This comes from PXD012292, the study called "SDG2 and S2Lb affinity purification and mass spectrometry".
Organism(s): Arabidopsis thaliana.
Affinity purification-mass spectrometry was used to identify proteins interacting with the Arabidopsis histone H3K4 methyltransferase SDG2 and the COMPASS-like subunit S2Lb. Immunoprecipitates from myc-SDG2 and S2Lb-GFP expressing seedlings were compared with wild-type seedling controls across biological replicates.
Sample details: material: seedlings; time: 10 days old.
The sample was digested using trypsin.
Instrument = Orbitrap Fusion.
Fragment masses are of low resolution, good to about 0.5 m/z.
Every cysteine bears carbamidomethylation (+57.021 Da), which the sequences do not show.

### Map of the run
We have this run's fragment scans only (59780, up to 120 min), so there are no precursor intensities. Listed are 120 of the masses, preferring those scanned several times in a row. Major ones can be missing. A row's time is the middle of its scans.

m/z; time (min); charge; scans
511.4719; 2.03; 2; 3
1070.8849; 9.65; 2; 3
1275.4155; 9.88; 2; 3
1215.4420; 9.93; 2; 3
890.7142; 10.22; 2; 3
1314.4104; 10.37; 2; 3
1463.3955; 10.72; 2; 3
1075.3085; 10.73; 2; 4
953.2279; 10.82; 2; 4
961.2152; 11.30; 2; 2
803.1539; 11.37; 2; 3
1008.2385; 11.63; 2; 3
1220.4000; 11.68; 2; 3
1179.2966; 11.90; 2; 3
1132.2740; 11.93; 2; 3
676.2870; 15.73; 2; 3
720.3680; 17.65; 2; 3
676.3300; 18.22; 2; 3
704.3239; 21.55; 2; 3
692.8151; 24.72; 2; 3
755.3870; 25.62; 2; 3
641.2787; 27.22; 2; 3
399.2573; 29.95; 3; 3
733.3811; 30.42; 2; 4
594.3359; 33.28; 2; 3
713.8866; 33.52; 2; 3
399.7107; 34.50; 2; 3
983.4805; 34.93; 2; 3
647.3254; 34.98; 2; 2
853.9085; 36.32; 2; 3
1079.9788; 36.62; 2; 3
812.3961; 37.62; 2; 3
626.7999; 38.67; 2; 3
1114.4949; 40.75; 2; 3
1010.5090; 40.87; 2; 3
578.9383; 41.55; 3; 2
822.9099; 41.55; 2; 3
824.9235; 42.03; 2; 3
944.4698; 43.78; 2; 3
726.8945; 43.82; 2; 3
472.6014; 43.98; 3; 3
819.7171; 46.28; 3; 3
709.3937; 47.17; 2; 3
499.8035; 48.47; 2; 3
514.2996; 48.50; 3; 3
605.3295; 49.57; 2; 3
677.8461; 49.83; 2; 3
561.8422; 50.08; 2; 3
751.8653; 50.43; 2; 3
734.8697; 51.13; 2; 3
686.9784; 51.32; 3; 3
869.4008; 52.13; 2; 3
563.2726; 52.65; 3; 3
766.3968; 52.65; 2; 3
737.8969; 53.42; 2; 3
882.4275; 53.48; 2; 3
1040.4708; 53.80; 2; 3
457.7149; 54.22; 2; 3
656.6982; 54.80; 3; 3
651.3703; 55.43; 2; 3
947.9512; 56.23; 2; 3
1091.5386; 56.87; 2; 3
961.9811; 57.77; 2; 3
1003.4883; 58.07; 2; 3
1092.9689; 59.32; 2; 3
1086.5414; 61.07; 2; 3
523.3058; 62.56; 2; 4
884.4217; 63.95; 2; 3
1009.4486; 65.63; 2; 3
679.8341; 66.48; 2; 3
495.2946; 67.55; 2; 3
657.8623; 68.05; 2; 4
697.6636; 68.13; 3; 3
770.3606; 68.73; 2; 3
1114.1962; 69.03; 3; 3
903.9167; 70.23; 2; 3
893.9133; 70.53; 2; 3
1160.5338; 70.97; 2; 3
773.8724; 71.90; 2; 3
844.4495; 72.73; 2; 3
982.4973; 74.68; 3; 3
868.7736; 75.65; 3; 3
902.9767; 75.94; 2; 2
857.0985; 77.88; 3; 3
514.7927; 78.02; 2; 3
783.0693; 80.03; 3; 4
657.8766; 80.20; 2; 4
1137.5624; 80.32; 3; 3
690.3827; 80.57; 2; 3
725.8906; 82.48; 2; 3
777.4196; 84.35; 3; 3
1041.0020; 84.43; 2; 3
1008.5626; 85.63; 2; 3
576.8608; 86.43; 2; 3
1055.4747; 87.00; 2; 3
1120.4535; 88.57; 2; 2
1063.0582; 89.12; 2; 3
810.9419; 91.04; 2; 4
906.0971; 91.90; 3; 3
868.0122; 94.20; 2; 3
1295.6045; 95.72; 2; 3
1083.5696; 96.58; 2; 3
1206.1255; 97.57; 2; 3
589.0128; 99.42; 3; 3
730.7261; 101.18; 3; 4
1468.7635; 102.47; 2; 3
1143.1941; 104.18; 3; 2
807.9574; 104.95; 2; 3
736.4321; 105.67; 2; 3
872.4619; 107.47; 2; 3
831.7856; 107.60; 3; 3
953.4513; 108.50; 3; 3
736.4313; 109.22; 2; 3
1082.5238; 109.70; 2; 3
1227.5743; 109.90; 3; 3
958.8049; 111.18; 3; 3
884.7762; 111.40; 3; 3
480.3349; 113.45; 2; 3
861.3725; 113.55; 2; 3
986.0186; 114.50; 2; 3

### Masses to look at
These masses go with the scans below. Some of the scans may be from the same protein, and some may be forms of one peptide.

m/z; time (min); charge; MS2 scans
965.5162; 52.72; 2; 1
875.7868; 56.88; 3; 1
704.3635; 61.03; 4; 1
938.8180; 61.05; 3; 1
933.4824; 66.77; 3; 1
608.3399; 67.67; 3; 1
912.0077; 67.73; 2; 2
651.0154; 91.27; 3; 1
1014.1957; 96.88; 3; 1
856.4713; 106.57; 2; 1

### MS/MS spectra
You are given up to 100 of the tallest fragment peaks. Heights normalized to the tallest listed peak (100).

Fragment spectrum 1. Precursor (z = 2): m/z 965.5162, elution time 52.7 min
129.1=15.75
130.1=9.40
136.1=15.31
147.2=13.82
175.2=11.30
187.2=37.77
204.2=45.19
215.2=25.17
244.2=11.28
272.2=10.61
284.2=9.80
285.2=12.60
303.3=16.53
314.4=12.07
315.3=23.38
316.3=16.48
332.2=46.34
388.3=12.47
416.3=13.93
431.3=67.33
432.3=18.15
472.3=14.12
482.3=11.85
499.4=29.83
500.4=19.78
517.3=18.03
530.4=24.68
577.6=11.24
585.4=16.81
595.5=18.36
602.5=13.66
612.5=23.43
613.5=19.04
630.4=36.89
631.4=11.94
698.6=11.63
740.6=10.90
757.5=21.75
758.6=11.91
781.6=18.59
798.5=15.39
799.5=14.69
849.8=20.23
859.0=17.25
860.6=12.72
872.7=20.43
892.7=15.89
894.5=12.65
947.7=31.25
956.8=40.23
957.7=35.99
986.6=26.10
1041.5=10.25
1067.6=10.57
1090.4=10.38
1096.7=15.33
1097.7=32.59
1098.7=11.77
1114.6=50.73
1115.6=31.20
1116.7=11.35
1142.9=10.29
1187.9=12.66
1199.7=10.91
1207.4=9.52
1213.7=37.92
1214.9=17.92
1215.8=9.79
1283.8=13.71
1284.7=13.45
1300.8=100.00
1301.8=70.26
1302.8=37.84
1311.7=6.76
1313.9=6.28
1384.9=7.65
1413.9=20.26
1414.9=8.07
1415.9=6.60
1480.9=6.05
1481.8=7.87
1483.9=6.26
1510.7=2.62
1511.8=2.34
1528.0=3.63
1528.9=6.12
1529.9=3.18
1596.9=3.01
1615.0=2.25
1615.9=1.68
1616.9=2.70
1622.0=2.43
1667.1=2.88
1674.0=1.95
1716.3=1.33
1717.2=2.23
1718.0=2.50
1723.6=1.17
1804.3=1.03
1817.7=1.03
Peak annotations: 147.2 [y(1)] | 204.2 [y(2)] | 332.2 [y(3)] | 431.3 [y(4)] | 530.4 [y(5)] | 757.5 [y(7)] | 872.7 [y(8)] | 986.6 [y(9)] | 1114.6 [y(10)] | 1213.7 [y(11)] | 1300.8 [y(12)] | 1413.9 [y(13)] | 1528.0 [y(14)] | 1615.0 [y(15)] | 215.2 [b(2)] | 517.3 [b(5)] | 630.4 [b(6)] | 129.1 [y(1)-18] | 315.3 [y(3)-17] | 1097.7 [y(10)-17] | 1283.8 [y(12)-17] | 698.6 [y(13)-18(2+)] | 1510.7 [y(14)-17] | 1596.9 [y(15)-18] | 499.4 [b(5)-18] | 612.5 [b(6)-18] | 798.5 [b(8)-18] | 1041.5 [b(10)-17] | 1481.8 [b(14)-18] | 187.2 [a(2)] | 602.5 [a(6)] | 956.8 [p-18(2+)] | 432.3 [y(4) iso1] | 631.4 [b(6) iso1] | 758.6 [y(7) iso1] | 1098.7 [y(10)-17 iso1] | 1115.6 [y(10) iso1] | 1214.9 [y(11) iso1] | 1284.7 [y(12)-17 iso1] | 1301.8 [y(12) iso1] | 1414.9 [y(13) iso1] | 1511.8 [y(14)-17 iso1] | 1615.9 [y(15) iso1]
Best hit: TITSNISVQNDNLVVQGK
ID confidence: secure

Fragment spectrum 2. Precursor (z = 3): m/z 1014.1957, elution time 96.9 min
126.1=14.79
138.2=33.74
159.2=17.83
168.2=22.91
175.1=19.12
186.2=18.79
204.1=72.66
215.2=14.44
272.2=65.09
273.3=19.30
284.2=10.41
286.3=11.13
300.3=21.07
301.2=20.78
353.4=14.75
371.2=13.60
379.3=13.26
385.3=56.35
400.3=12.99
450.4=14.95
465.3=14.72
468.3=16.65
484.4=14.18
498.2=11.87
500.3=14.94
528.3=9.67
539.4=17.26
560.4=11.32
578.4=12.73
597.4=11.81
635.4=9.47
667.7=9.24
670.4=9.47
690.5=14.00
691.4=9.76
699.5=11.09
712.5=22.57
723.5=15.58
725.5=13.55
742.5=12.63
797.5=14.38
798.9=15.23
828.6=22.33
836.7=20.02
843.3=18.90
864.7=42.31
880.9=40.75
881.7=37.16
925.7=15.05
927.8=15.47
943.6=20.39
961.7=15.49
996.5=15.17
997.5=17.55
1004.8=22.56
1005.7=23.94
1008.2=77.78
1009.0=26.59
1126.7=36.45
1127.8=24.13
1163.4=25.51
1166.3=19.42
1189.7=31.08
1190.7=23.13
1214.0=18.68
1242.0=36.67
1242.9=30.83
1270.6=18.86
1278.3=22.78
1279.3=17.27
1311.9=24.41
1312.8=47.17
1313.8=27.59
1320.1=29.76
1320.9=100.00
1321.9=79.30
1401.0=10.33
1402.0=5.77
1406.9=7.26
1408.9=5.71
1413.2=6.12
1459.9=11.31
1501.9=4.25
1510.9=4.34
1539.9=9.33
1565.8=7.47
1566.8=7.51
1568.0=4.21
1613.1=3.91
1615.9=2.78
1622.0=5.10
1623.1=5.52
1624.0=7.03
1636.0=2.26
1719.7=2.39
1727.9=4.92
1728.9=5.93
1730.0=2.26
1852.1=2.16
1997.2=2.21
Peak annotations: 272.2 [y(2)] | 385.3 [y(3)] | 484.4 [y(4)] | 597.4 [y(5)] | 712.5 [y(6)] | 925.7 [y(8)] | 1126.7 [y(10)] | 1312.8 [y(11)] | 1539.9 [y(13)] | 690.5 [b(6)] | 1189.7 [b(11)] | 1727.9 [b(16)] | 864.7 [b(16)(2+)] | 1408.9 [y(12)-17] | 1623.1 [y(14)-18] | 1624.0 [y(14)-17] | 286.3 [b(3)-18] | 798.9 [b(15)-18(2+)] | 1005.7 [b(18)-18(2+)] | 175.1 [y(1) or a(2)] | 1008.2 [p-18(3+)] | 159.2 [imm(W)] | 1127.8 [y(10) iso1] | 1190.7 [b(11) iso1] | 1313.8 [y(11) iso1] | 1728.9 [b(16) iso1]
Best hit: DSTMVRPATETPITNLWNSNVDLVIPR as its M+1 isotope
ID confidence: probable

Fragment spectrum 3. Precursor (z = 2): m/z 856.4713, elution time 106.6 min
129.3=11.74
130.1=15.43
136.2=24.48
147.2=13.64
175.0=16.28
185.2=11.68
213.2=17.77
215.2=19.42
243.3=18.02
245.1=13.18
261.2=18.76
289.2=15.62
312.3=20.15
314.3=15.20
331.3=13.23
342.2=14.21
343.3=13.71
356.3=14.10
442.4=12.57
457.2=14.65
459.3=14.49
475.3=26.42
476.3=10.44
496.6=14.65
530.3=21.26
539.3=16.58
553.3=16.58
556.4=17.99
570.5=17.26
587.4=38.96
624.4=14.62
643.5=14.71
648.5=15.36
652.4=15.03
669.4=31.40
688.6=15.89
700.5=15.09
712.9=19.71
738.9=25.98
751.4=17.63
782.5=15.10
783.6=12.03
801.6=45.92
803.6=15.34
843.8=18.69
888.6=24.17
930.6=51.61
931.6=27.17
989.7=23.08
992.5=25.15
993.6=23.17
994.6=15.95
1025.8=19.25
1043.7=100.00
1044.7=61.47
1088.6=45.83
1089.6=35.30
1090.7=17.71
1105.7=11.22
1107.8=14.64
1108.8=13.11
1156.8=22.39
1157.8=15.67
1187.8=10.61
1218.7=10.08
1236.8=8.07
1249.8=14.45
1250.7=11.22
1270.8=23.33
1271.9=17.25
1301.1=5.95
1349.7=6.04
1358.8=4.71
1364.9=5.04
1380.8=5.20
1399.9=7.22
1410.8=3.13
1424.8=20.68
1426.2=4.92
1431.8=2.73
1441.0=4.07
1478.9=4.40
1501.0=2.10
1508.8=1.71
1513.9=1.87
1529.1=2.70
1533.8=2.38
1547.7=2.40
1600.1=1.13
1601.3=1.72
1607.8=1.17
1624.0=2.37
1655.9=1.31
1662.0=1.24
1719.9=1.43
Peak annotations: 289.2 [y(3)] | 459.3 [y(5)] | 530.3 [y(6)] | 587.4 [y(7)] | 700.5 [y(8)] | 801.6 [y(9)] | 930.6 [y(10)] | 1043.7 [y(11)] | 1156.8 [y(12)] | 1270.8 [y(13)] | 215.2 [b(2)] | 314.3 [b(3)] | 442.4 [b(4)] | 556.4 [b(5)] | 669.4 [b(6)] | 782.5 [b(7)] | 1380.8 [y(14)-18] | 539.3 [b(5)-17] | 652.4 [b(6)-17] | 1236.8 [b(12)-17] | 931.6 [y(10) iso1] | 1044.7 [y(11) iso1] | 1157.8 [y(12) iso1] | 1271.9 [y(13) iso1]
Best hit: VDVQNIIETLGAGLGGR
ID confidence: secure

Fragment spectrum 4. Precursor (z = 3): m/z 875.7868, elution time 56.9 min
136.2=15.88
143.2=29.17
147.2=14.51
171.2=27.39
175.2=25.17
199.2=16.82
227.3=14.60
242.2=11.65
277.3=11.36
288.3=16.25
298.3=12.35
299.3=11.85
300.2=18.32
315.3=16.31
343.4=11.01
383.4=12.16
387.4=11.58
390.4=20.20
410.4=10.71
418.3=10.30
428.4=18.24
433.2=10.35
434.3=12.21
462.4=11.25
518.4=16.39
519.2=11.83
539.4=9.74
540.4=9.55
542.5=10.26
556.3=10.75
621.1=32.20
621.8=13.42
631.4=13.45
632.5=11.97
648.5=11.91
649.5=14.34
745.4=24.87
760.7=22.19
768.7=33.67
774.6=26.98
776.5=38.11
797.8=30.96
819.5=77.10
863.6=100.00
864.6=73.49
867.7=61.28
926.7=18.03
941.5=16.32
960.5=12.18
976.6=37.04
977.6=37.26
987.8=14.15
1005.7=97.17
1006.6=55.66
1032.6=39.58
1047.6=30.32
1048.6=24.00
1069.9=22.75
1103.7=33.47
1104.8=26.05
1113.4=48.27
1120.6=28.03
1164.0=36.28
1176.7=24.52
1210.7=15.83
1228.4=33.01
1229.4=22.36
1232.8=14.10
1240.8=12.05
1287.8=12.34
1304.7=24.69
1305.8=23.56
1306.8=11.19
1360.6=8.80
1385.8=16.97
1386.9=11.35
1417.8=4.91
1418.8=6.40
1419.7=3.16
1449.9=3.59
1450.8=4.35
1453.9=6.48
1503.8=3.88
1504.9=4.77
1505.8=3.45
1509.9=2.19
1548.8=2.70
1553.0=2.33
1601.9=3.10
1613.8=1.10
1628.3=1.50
Peak annotations: 175.2 [y(1)] | 288.3 [y(2)] | 387.4 [y(3)] | 760.7 [y(6)] | 1032.6 [y(9)] | 1103.7 [y(10)] | 1240.8 [y(11)] | 621.1 [y(11)(2+)] | 1601.9 [y(14)] | 926.7 [y(16)(2+)] | 1005.7 [y(18)(2+)] | 1069.9 [y(19)(2+)] | 1113.4 [y(20)(2+)] | 1164.0 [y(21)(2+)] | 776.5 [y(21)(3+)] | 1228.4 [y(22)(2+)] | 819.5 [y(22)(3+)] | 171.2 [b(2)] | 300.2 [b(3)] | 1385.8 [b(13)] | 797.8 [b(15)(2+)] | 383.4 [b(4)-18] | 1504.9 [b(14)-18] | 867.7 [b(17)-18(2+)] | 143.2 [a(2)] | 136.2 [imm(Y)] | 1104.8 [y(10) iso1] | 1386.9 [b(13) iso1] | 1505.8 [b(14)-18 iso1]
Best hit: AVETSQGTHLVYVHAGTNPFEVIR
ID confidence: secure

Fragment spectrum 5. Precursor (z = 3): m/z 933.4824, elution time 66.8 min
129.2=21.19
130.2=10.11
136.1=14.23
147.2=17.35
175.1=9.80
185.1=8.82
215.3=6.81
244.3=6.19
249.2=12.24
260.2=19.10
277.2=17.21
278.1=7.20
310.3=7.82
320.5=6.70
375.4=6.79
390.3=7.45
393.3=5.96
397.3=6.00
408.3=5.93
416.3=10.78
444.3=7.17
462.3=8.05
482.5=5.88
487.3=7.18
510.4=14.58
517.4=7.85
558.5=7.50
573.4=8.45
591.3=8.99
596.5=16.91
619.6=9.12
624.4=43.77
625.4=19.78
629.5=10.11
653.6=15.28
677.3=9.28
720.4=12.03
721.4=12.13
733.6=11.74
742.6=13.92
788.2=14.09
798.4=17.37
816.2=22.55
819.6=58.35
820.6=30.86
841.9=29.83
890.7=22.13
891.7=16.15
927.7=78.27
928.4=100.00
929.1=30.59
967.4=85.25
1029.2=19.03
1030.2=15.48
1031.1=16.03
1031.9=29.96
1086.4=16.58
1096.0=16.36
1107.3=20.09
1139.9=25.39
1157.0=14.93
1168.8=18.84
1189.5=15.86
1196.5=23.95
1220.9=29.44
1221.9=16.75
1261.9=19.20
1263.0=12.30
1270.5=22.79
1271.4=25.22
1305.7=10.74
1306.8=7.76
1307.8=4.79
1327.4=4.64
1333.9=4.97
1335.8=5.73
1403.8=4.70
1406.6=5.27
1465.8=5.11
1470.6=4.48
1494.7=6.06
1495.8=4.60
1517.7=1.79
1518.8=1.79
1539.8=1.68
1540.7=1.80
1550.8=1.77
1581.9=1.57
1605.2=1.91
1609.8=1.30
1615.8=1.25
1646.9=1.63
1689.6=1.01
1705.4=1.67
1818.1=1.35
Peak annotations: 147.2 [y(1)] | 260.2 [y(2)] | 416.3 [y(4)] | 487.3 [y(5)] | 244.3 [y(5)(2+)] | 558.5 [y(6)] | 629.5 [y(7)] | 742.6 [y(8)] | 1168.8 [y(12)] | 1305.7 [y(13)] | 653.6 [y(13)(2+)] | 1465.8 [y(14)] | 733.6 [y(14)(2+)] | 967.4 [y(19)(2+)] | 1031.1 [y(20)(2+)] | 1096.0 [y(21)(2+)] | 1196.5 [y(23)(2+)] | 1261.9 [y(24)(2+)] | 890.7 [y(25)(3+)] | 277.2 [b(2)] | 408.3 [b(3)] | 482.5 [b(8)(2+)] | 1333.9 [b(12)] | 816.2 [b(14)(2+)] | 1029.2 [b(18)(2+)] | 1157.0 [b(21)(2+)] | 1220.9 [b(23)(2+)] | 1270.5 [b(24)(2+)] | 129.2 [y(1)-18] | 390.3 [b(3)-18] | 591.3 [b(5)-18] | 720.4 [b(6)-18] | 721.4 [b(6)-17] | 249.2 [a(2)] | 927.7 [p-18(3+)] | 1306.8 [y(13) iso1]
Best hit: EFMNSEKPVASICHGQQILAAAGVLK
ID confidence: secure

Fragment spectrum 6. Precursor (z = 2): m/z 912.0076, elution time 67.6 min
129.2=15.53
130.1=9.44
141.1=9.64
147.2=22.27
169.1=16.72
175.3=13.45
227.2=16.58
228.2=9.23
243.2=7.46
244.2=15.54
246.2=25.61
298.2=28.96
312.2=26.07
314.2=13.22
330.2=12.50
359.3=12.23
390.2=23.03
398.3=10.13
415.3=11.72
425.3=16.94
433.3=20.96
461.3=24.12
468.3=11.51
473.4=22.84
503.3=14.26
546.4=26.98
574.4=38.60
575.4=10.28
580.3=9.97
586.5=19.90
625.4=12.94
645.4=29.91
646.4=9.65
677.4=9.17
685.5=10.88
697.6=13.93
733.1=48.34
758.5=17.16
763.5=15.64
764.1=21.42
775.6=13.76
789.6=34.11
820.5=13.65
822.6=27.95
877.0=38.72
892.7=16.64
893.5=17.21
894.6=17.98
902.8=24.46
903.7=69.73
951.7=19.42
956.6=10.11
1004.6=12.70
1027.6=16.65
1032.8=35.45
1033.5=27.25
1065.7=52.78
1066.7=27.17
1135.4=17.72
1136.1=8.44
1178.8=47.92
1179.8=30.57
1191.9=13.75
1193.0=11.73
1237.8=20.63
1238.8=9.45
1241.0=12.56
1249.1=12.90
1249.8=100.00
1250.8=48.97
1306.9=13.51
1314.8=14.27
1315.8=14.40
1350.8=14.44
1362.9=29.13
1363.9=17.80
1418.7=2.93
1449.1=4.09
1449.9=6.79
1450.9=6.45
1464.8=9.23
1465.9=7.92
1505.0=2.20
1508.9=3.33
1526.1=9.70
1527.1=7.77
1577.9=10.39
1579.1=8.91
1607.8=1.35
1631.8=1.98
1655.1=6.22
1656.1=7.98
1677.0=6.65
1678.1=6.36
Peak annotations: 147.2 [y(1)] | 246.2 [y(2)] | 359.3 [y(3)] | 473.4 [y(4)] | 586.5 [y(5)] | 685.5 [y(6)] | 822.6 [y(7)] | 951.7 [y(8)] | 1065.7 [y(9)] | 1178.8 [y(10)] | 1249.8 [y(11)] | 625.4 [y(11)(2+)] | 1362.9 [y(12)] | 1526.1 [y(13)] | 763.5 [y(13)(2+)] | 1655.1 [y(14)] | 877.0 [y(15)(2+)] | 169.1 [b(2)] | 298.2 [b(3)] | 461.3 [b(4)] | 574.4 [b(5)] | 645.4 [b(6)] | 758.5 [b(7)] | 1237.8 [b(11)] | 1350.8 [b(12)] | 1464.8 [b(13)] | 733.1 [b(13)(2+)] | 1577.9 [b(14)] | 789.6 [b(14)(2+)] | 1677.0 [b(15)] | 129.2 [y(1)-18] | 1508.9 [y(13)-17] | 141.1 [a(2)] | 433.3 [a(4)] | 546.4 [a(5)] | 575.4 [b(5) iso1] | 646.4 [b(6) iso1] | 1066.7 [y(9) iso1] | 1179.8 [y(10) iso1] | 1238.8 [b(11) iso1] | 1250.8 [y(11) iso1] | 1363.9 [y(12) iso1] | 1465.9 [b(13) iso1] | 1527.1 [y(13) iso1] | 1579.1 [b(14) iso1] | 1678.1 [b(15) iso1]
Best hit: APEYLALNEHVLNIVK
ID confidence: secure

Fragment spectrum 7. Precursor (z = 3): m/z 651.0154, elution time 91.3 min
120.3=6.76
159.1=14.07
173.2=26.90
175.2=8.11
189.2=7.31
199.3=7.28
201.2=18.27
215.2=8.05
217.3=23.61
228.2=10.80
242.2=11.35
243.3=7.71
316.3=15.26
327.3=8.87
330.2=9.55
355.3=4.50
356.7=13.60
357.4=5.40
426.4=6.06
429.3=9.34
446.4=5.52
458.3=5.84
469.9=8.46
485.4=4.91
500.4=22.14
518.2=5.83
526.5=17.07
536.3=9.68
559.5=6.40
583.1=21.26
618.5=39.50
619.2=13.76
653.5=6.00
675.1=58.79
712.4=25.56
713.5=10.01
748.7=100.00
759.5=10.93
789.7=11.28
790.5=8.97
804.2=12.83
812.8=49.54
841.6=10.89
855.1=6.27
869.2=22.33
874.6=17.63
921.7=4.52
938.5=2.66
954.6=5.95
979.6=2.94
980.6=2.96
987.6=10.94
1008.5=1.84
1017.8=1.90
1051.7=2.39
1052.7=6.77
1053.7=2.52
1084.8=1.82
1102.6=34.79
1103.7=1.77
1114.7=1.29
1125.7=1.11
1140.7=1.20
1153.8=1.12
Peak annotations: 175.2 [y(1)] | 500.4 [y(4)] | 712.4 [y(6)] | 356.7 [y(6)(2+)] | 841.6 [y(7)] | 954.6 [y(8)] | 1140.7 [y(9)] | 812.8 [y(15)(2+)] | 228.2 [b(2)] | 327.3 [b(3)] | 426.4 [b(4)] | 653.5 [b(7)] | 804.2 [y(15)-18(2+)] | 979.6 [b(10)-18] | 980.6 [b(10)-17] | 159.1 [imm(W)] | 713.5 [y(6) iso1]
Best hit: LNVVLGGGTWLEPDPIDR
ID confidence: secure

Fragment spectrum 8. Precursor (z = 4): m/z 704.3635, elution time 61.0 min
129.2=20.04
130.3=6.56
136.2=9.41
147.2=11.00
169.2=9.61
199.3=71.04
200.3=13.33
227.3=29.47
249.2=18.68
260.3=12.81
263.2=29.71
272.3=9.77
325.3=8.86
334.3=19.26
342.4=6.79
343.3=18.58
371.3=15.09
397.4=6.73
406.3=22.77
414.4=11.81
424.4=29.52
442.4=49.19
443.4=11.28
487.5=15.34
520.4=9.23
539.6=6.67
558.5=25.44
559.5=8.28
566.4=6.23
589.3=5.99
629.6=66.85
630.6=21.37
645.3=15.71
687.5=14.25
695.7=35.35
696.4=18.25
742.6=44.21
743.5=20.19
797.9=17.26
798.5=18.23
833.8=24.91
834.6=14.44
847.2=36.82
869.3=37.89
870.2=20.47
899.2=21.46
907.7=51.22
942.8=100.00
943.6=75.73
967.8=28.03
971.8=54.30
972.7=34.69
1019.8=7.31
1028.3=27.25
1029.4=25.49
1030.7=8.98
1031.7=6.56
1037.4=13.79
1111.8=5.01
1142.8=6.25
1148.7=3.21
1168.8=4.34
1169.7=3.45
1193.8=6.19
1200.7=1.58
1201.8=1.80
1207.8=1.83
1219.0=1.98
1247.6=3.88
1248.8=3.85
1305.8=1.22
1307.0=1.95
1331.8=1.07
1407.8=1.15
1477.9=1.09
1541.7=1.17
Relative to scan 5, the neutral mass is about 16.00 Da heavier. Shared peaks include scan 5's y(1), y(2), y(5), y(6), y(7), y(8), y(12) and y(13). Shifted by that mass, divided by the ion's charge: that scan's b(3) to 424.4, b(18)(2+) to 1037.4.
Peak annotations: 147.2 [y(1)] | 260.3 [y(2)] | 487.5 [y(5)] | 558.5 [y(6)] | 629.6 [y(7)] | 742.6 [y(8)] | 1111.8 [y(11)] | 1168.8 [y(12)] | 1305.8 [y(13)] | 833.8 [y(16)(2+)] | 869.3 [y(17)(2+)] | 847.2 [y(24)(3+)] | 424.4 [b(3)] | 1037.4 [b(18)(2+)] | 129.2 [y(1)-18] | 342.4 [y(3)-17] | 406.3 [b(3)-18] | 520.4 [b(4)-18] | 907.7 [b(16)-18(2+)] | 971.8 [b(17)-18(2+)] | 1028.3 [b(18)-18(2+)] | 249.2 [a(2)] | 645.3 [y(19)(3+) or y(13)-17(2+)] | 559.5 [y(6) iso1] | 630.6 [y(7) iso1] | 743.5 [y(8) iso1] | 1169.7 [y(12) iso1]
Best hit: EFM[Oxidation]NSEKPVASICHGQQILAAAGVLK
ID confidence: secure

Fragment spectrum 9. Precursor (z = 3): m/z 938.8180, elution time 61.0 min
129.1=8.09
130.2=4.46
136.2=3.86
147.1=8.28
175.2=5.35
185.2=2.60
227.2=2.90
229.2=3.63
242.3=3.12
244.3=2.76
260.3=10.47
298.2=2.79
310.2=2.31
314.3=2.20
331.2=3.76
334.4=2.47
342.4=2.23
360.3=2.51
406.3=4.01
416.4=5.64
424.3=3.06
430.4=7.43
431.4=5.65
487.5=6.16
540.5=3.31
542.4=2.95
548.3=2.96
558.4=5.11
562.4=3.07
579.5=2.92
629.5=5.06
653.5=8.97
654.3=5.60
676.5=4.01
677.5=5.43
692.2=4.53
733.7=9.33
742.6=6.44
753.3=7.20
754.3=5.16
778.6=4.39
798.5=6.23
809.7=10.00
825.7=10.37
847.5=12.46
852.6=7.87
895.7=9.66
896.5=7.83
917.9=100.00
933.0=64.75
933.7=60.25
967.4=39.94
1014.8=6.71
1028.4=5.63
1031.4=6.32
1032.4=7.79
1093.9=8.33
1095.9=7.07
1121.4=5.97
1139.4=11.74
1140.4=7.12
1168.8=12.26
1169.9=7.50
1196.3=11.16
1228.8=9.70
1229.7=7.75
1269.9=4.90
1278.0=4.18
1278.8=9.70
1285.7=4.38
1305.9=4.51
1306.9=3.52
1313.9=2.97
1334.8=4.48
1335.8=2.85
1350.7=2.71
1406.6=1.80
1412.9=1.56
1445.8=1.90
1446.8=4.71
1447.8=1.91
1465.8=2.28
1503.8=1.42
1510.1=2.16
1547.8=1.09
The same neutral mass as scan 8, in a different charge state and at about the same time. The peaks in common include that scan's y(1), y(2), y(5), y(6), y(7), y(8), y(12) and y(13).
Peak annotations: 147.1 [y(1)] | 260.3 [y(2)] | 416.4 [y(4)] | 487.5 [y(5)] | 244.3 [y(5)(2+)] | 558.4 [y(6)] | 629.5 [y(7)] | 742.6 [y(8)] | 1168.8 [y(12)] | 1305.9 [y(13)] | 653.5 [y(13)(2+)] | 1465.8 [y(14)] | 733.7 [y(14)(2+)] | 967.4 [y(19)(2+)] | 1031.4 [y(20)(2+)] | 1095.9 [y(21)(2+)] | 1139.4 [y(22)(2+)] | 1196.3 [y(23)(2+)] | 424.3 [b(3)] | 1093.9 [b(19)(2+)] | 1228.8 [b(23)(2+)] | 129.1 [y(1)-18] | 242.3 [y(2)-18] | 342.4 [y(3)-17] | 406.3 [b(3)-18] | 933.0 [p-18(3+)] | 1169.9 [y(12) iso1] | 1306.9 [y(13) iso1]
Best hit: EFM[Oxidation]NSEKPVASICHGQQILAAAGVLK
ID confidence: secure

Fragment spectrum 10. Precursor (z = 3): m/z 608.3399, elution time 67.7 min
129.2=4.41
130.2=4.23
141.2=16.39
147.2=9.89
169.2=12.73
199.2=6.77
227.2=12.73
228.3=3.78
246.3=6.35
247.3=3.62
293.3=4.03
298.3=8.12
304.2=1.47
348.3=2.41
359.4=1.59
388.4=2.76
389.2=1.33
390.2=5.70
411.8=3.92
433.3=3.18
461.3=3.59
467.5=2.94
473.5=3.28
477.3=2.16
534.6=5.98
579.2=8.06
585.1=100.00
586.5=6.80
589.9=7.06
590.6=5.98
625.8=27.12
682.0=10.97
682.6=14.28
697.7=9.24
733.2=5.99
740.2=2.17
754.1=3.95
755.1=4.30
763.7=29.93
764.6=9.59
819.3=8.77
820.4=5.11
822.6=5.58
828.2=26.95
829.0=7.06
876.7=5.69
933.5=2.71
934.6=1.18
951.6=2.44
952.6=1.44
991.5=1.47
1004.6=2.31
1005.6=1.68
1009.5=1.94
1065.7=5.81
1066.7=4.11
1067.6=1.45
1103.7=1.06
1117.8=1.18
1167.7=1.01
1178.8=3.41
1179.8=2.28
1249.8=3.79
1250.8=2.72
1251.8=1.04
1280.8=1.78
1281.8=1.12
The same neutral mass as scan 6, in a different charge state and at about the same time. Shared peaks include scan 6's y(7), y(8), y(9), y(10), y(11), y(11)(2+), y(13)(2+) and y(15)(2+).
Peak annotations: 147.2 [y(1)] | 246.3 [y(2)] | 359.4 [y(3)] | 473.5 [y(4)] | 586.5 [y(5)] | 822.6 [y(7)] | 951.6 [y(8)] | 1065.7 [y(9)] | 1178.8 [y(10)] | 589.9 [y(10)(2+)] | 1249.8 [y(11)] | 625.8 [y(11)(2+)] | 682.0 [y(12)(2+)] | 763.7 [y(13)(2+)] | 828.2 [y(14)(2+)] | 876.7 [y(15)(2+)] | 585.1 [y(15)(3+)] | 169.2 [b(2)] | 298.3 [b(3)] | 461.3 [b(4)] | 733.2 [b(13)(2+)] | 129.2 [y(1)-18] | 819.3 [y(14)-18(2+)] | 141.2 [a(2)] | 433.3 [a(4)] | 952.6 [y(8) iso1] | 1066.7 [y(9) iso1] | 1179.8 [y(10) iso1] | 1250.8 [y(11) iso1]
Best hit: APEYLALNEHVLNIVK
ID confidence: secure

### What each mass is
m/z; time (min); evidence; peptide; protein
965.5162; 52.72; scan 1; TITSNISVQNDNLVVQGK; RFS2
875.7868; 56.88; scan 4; AVETSQGTHLVYVHAGTNPFEVIR; RFS2
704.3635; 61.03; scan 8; EFM[Oxidation]NSEKPVASICHGQQILAAAGVLK; DJ1D
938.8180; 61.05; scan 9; EFM[Oxidation]NSEKPVASICHGQQILAAAGVLK; DJ1D
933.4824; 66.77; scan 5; EFMNSEKPVASICHGQQILAAAGVLK; DJ1D
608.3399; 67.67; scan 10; APEYLALNEHVLNIVK; DJ1D
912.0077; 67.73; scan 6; APEYLALNEHVLNIVK; DJ1D
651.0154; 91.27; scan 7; LNVVLGGGTWLEPDPIDR; DJ1D
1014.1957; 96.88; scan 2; DSTMVRPATETPITNLWNSNVDLVIPR as its M+1 isotope; HST
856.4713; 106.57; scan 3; VDVQNIIETLGAGLGGR; RFS2

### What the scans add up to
- Scans 1, 3 and 4: 3 peptides of Probable galactinol--sucrose galactosyltransferase 2 (RFS2, Q94A08). These scans cover residues 2-19, 149-172 and 384-400 of its 773 residues.
- Scans 5, 6, 7, 8, 9 and 10: 3 peptides of Protein DJ-1 homolog D (DJ1D, Q9M8R4). These scans cover residues 285-326 and 338-355 of its 388 residues.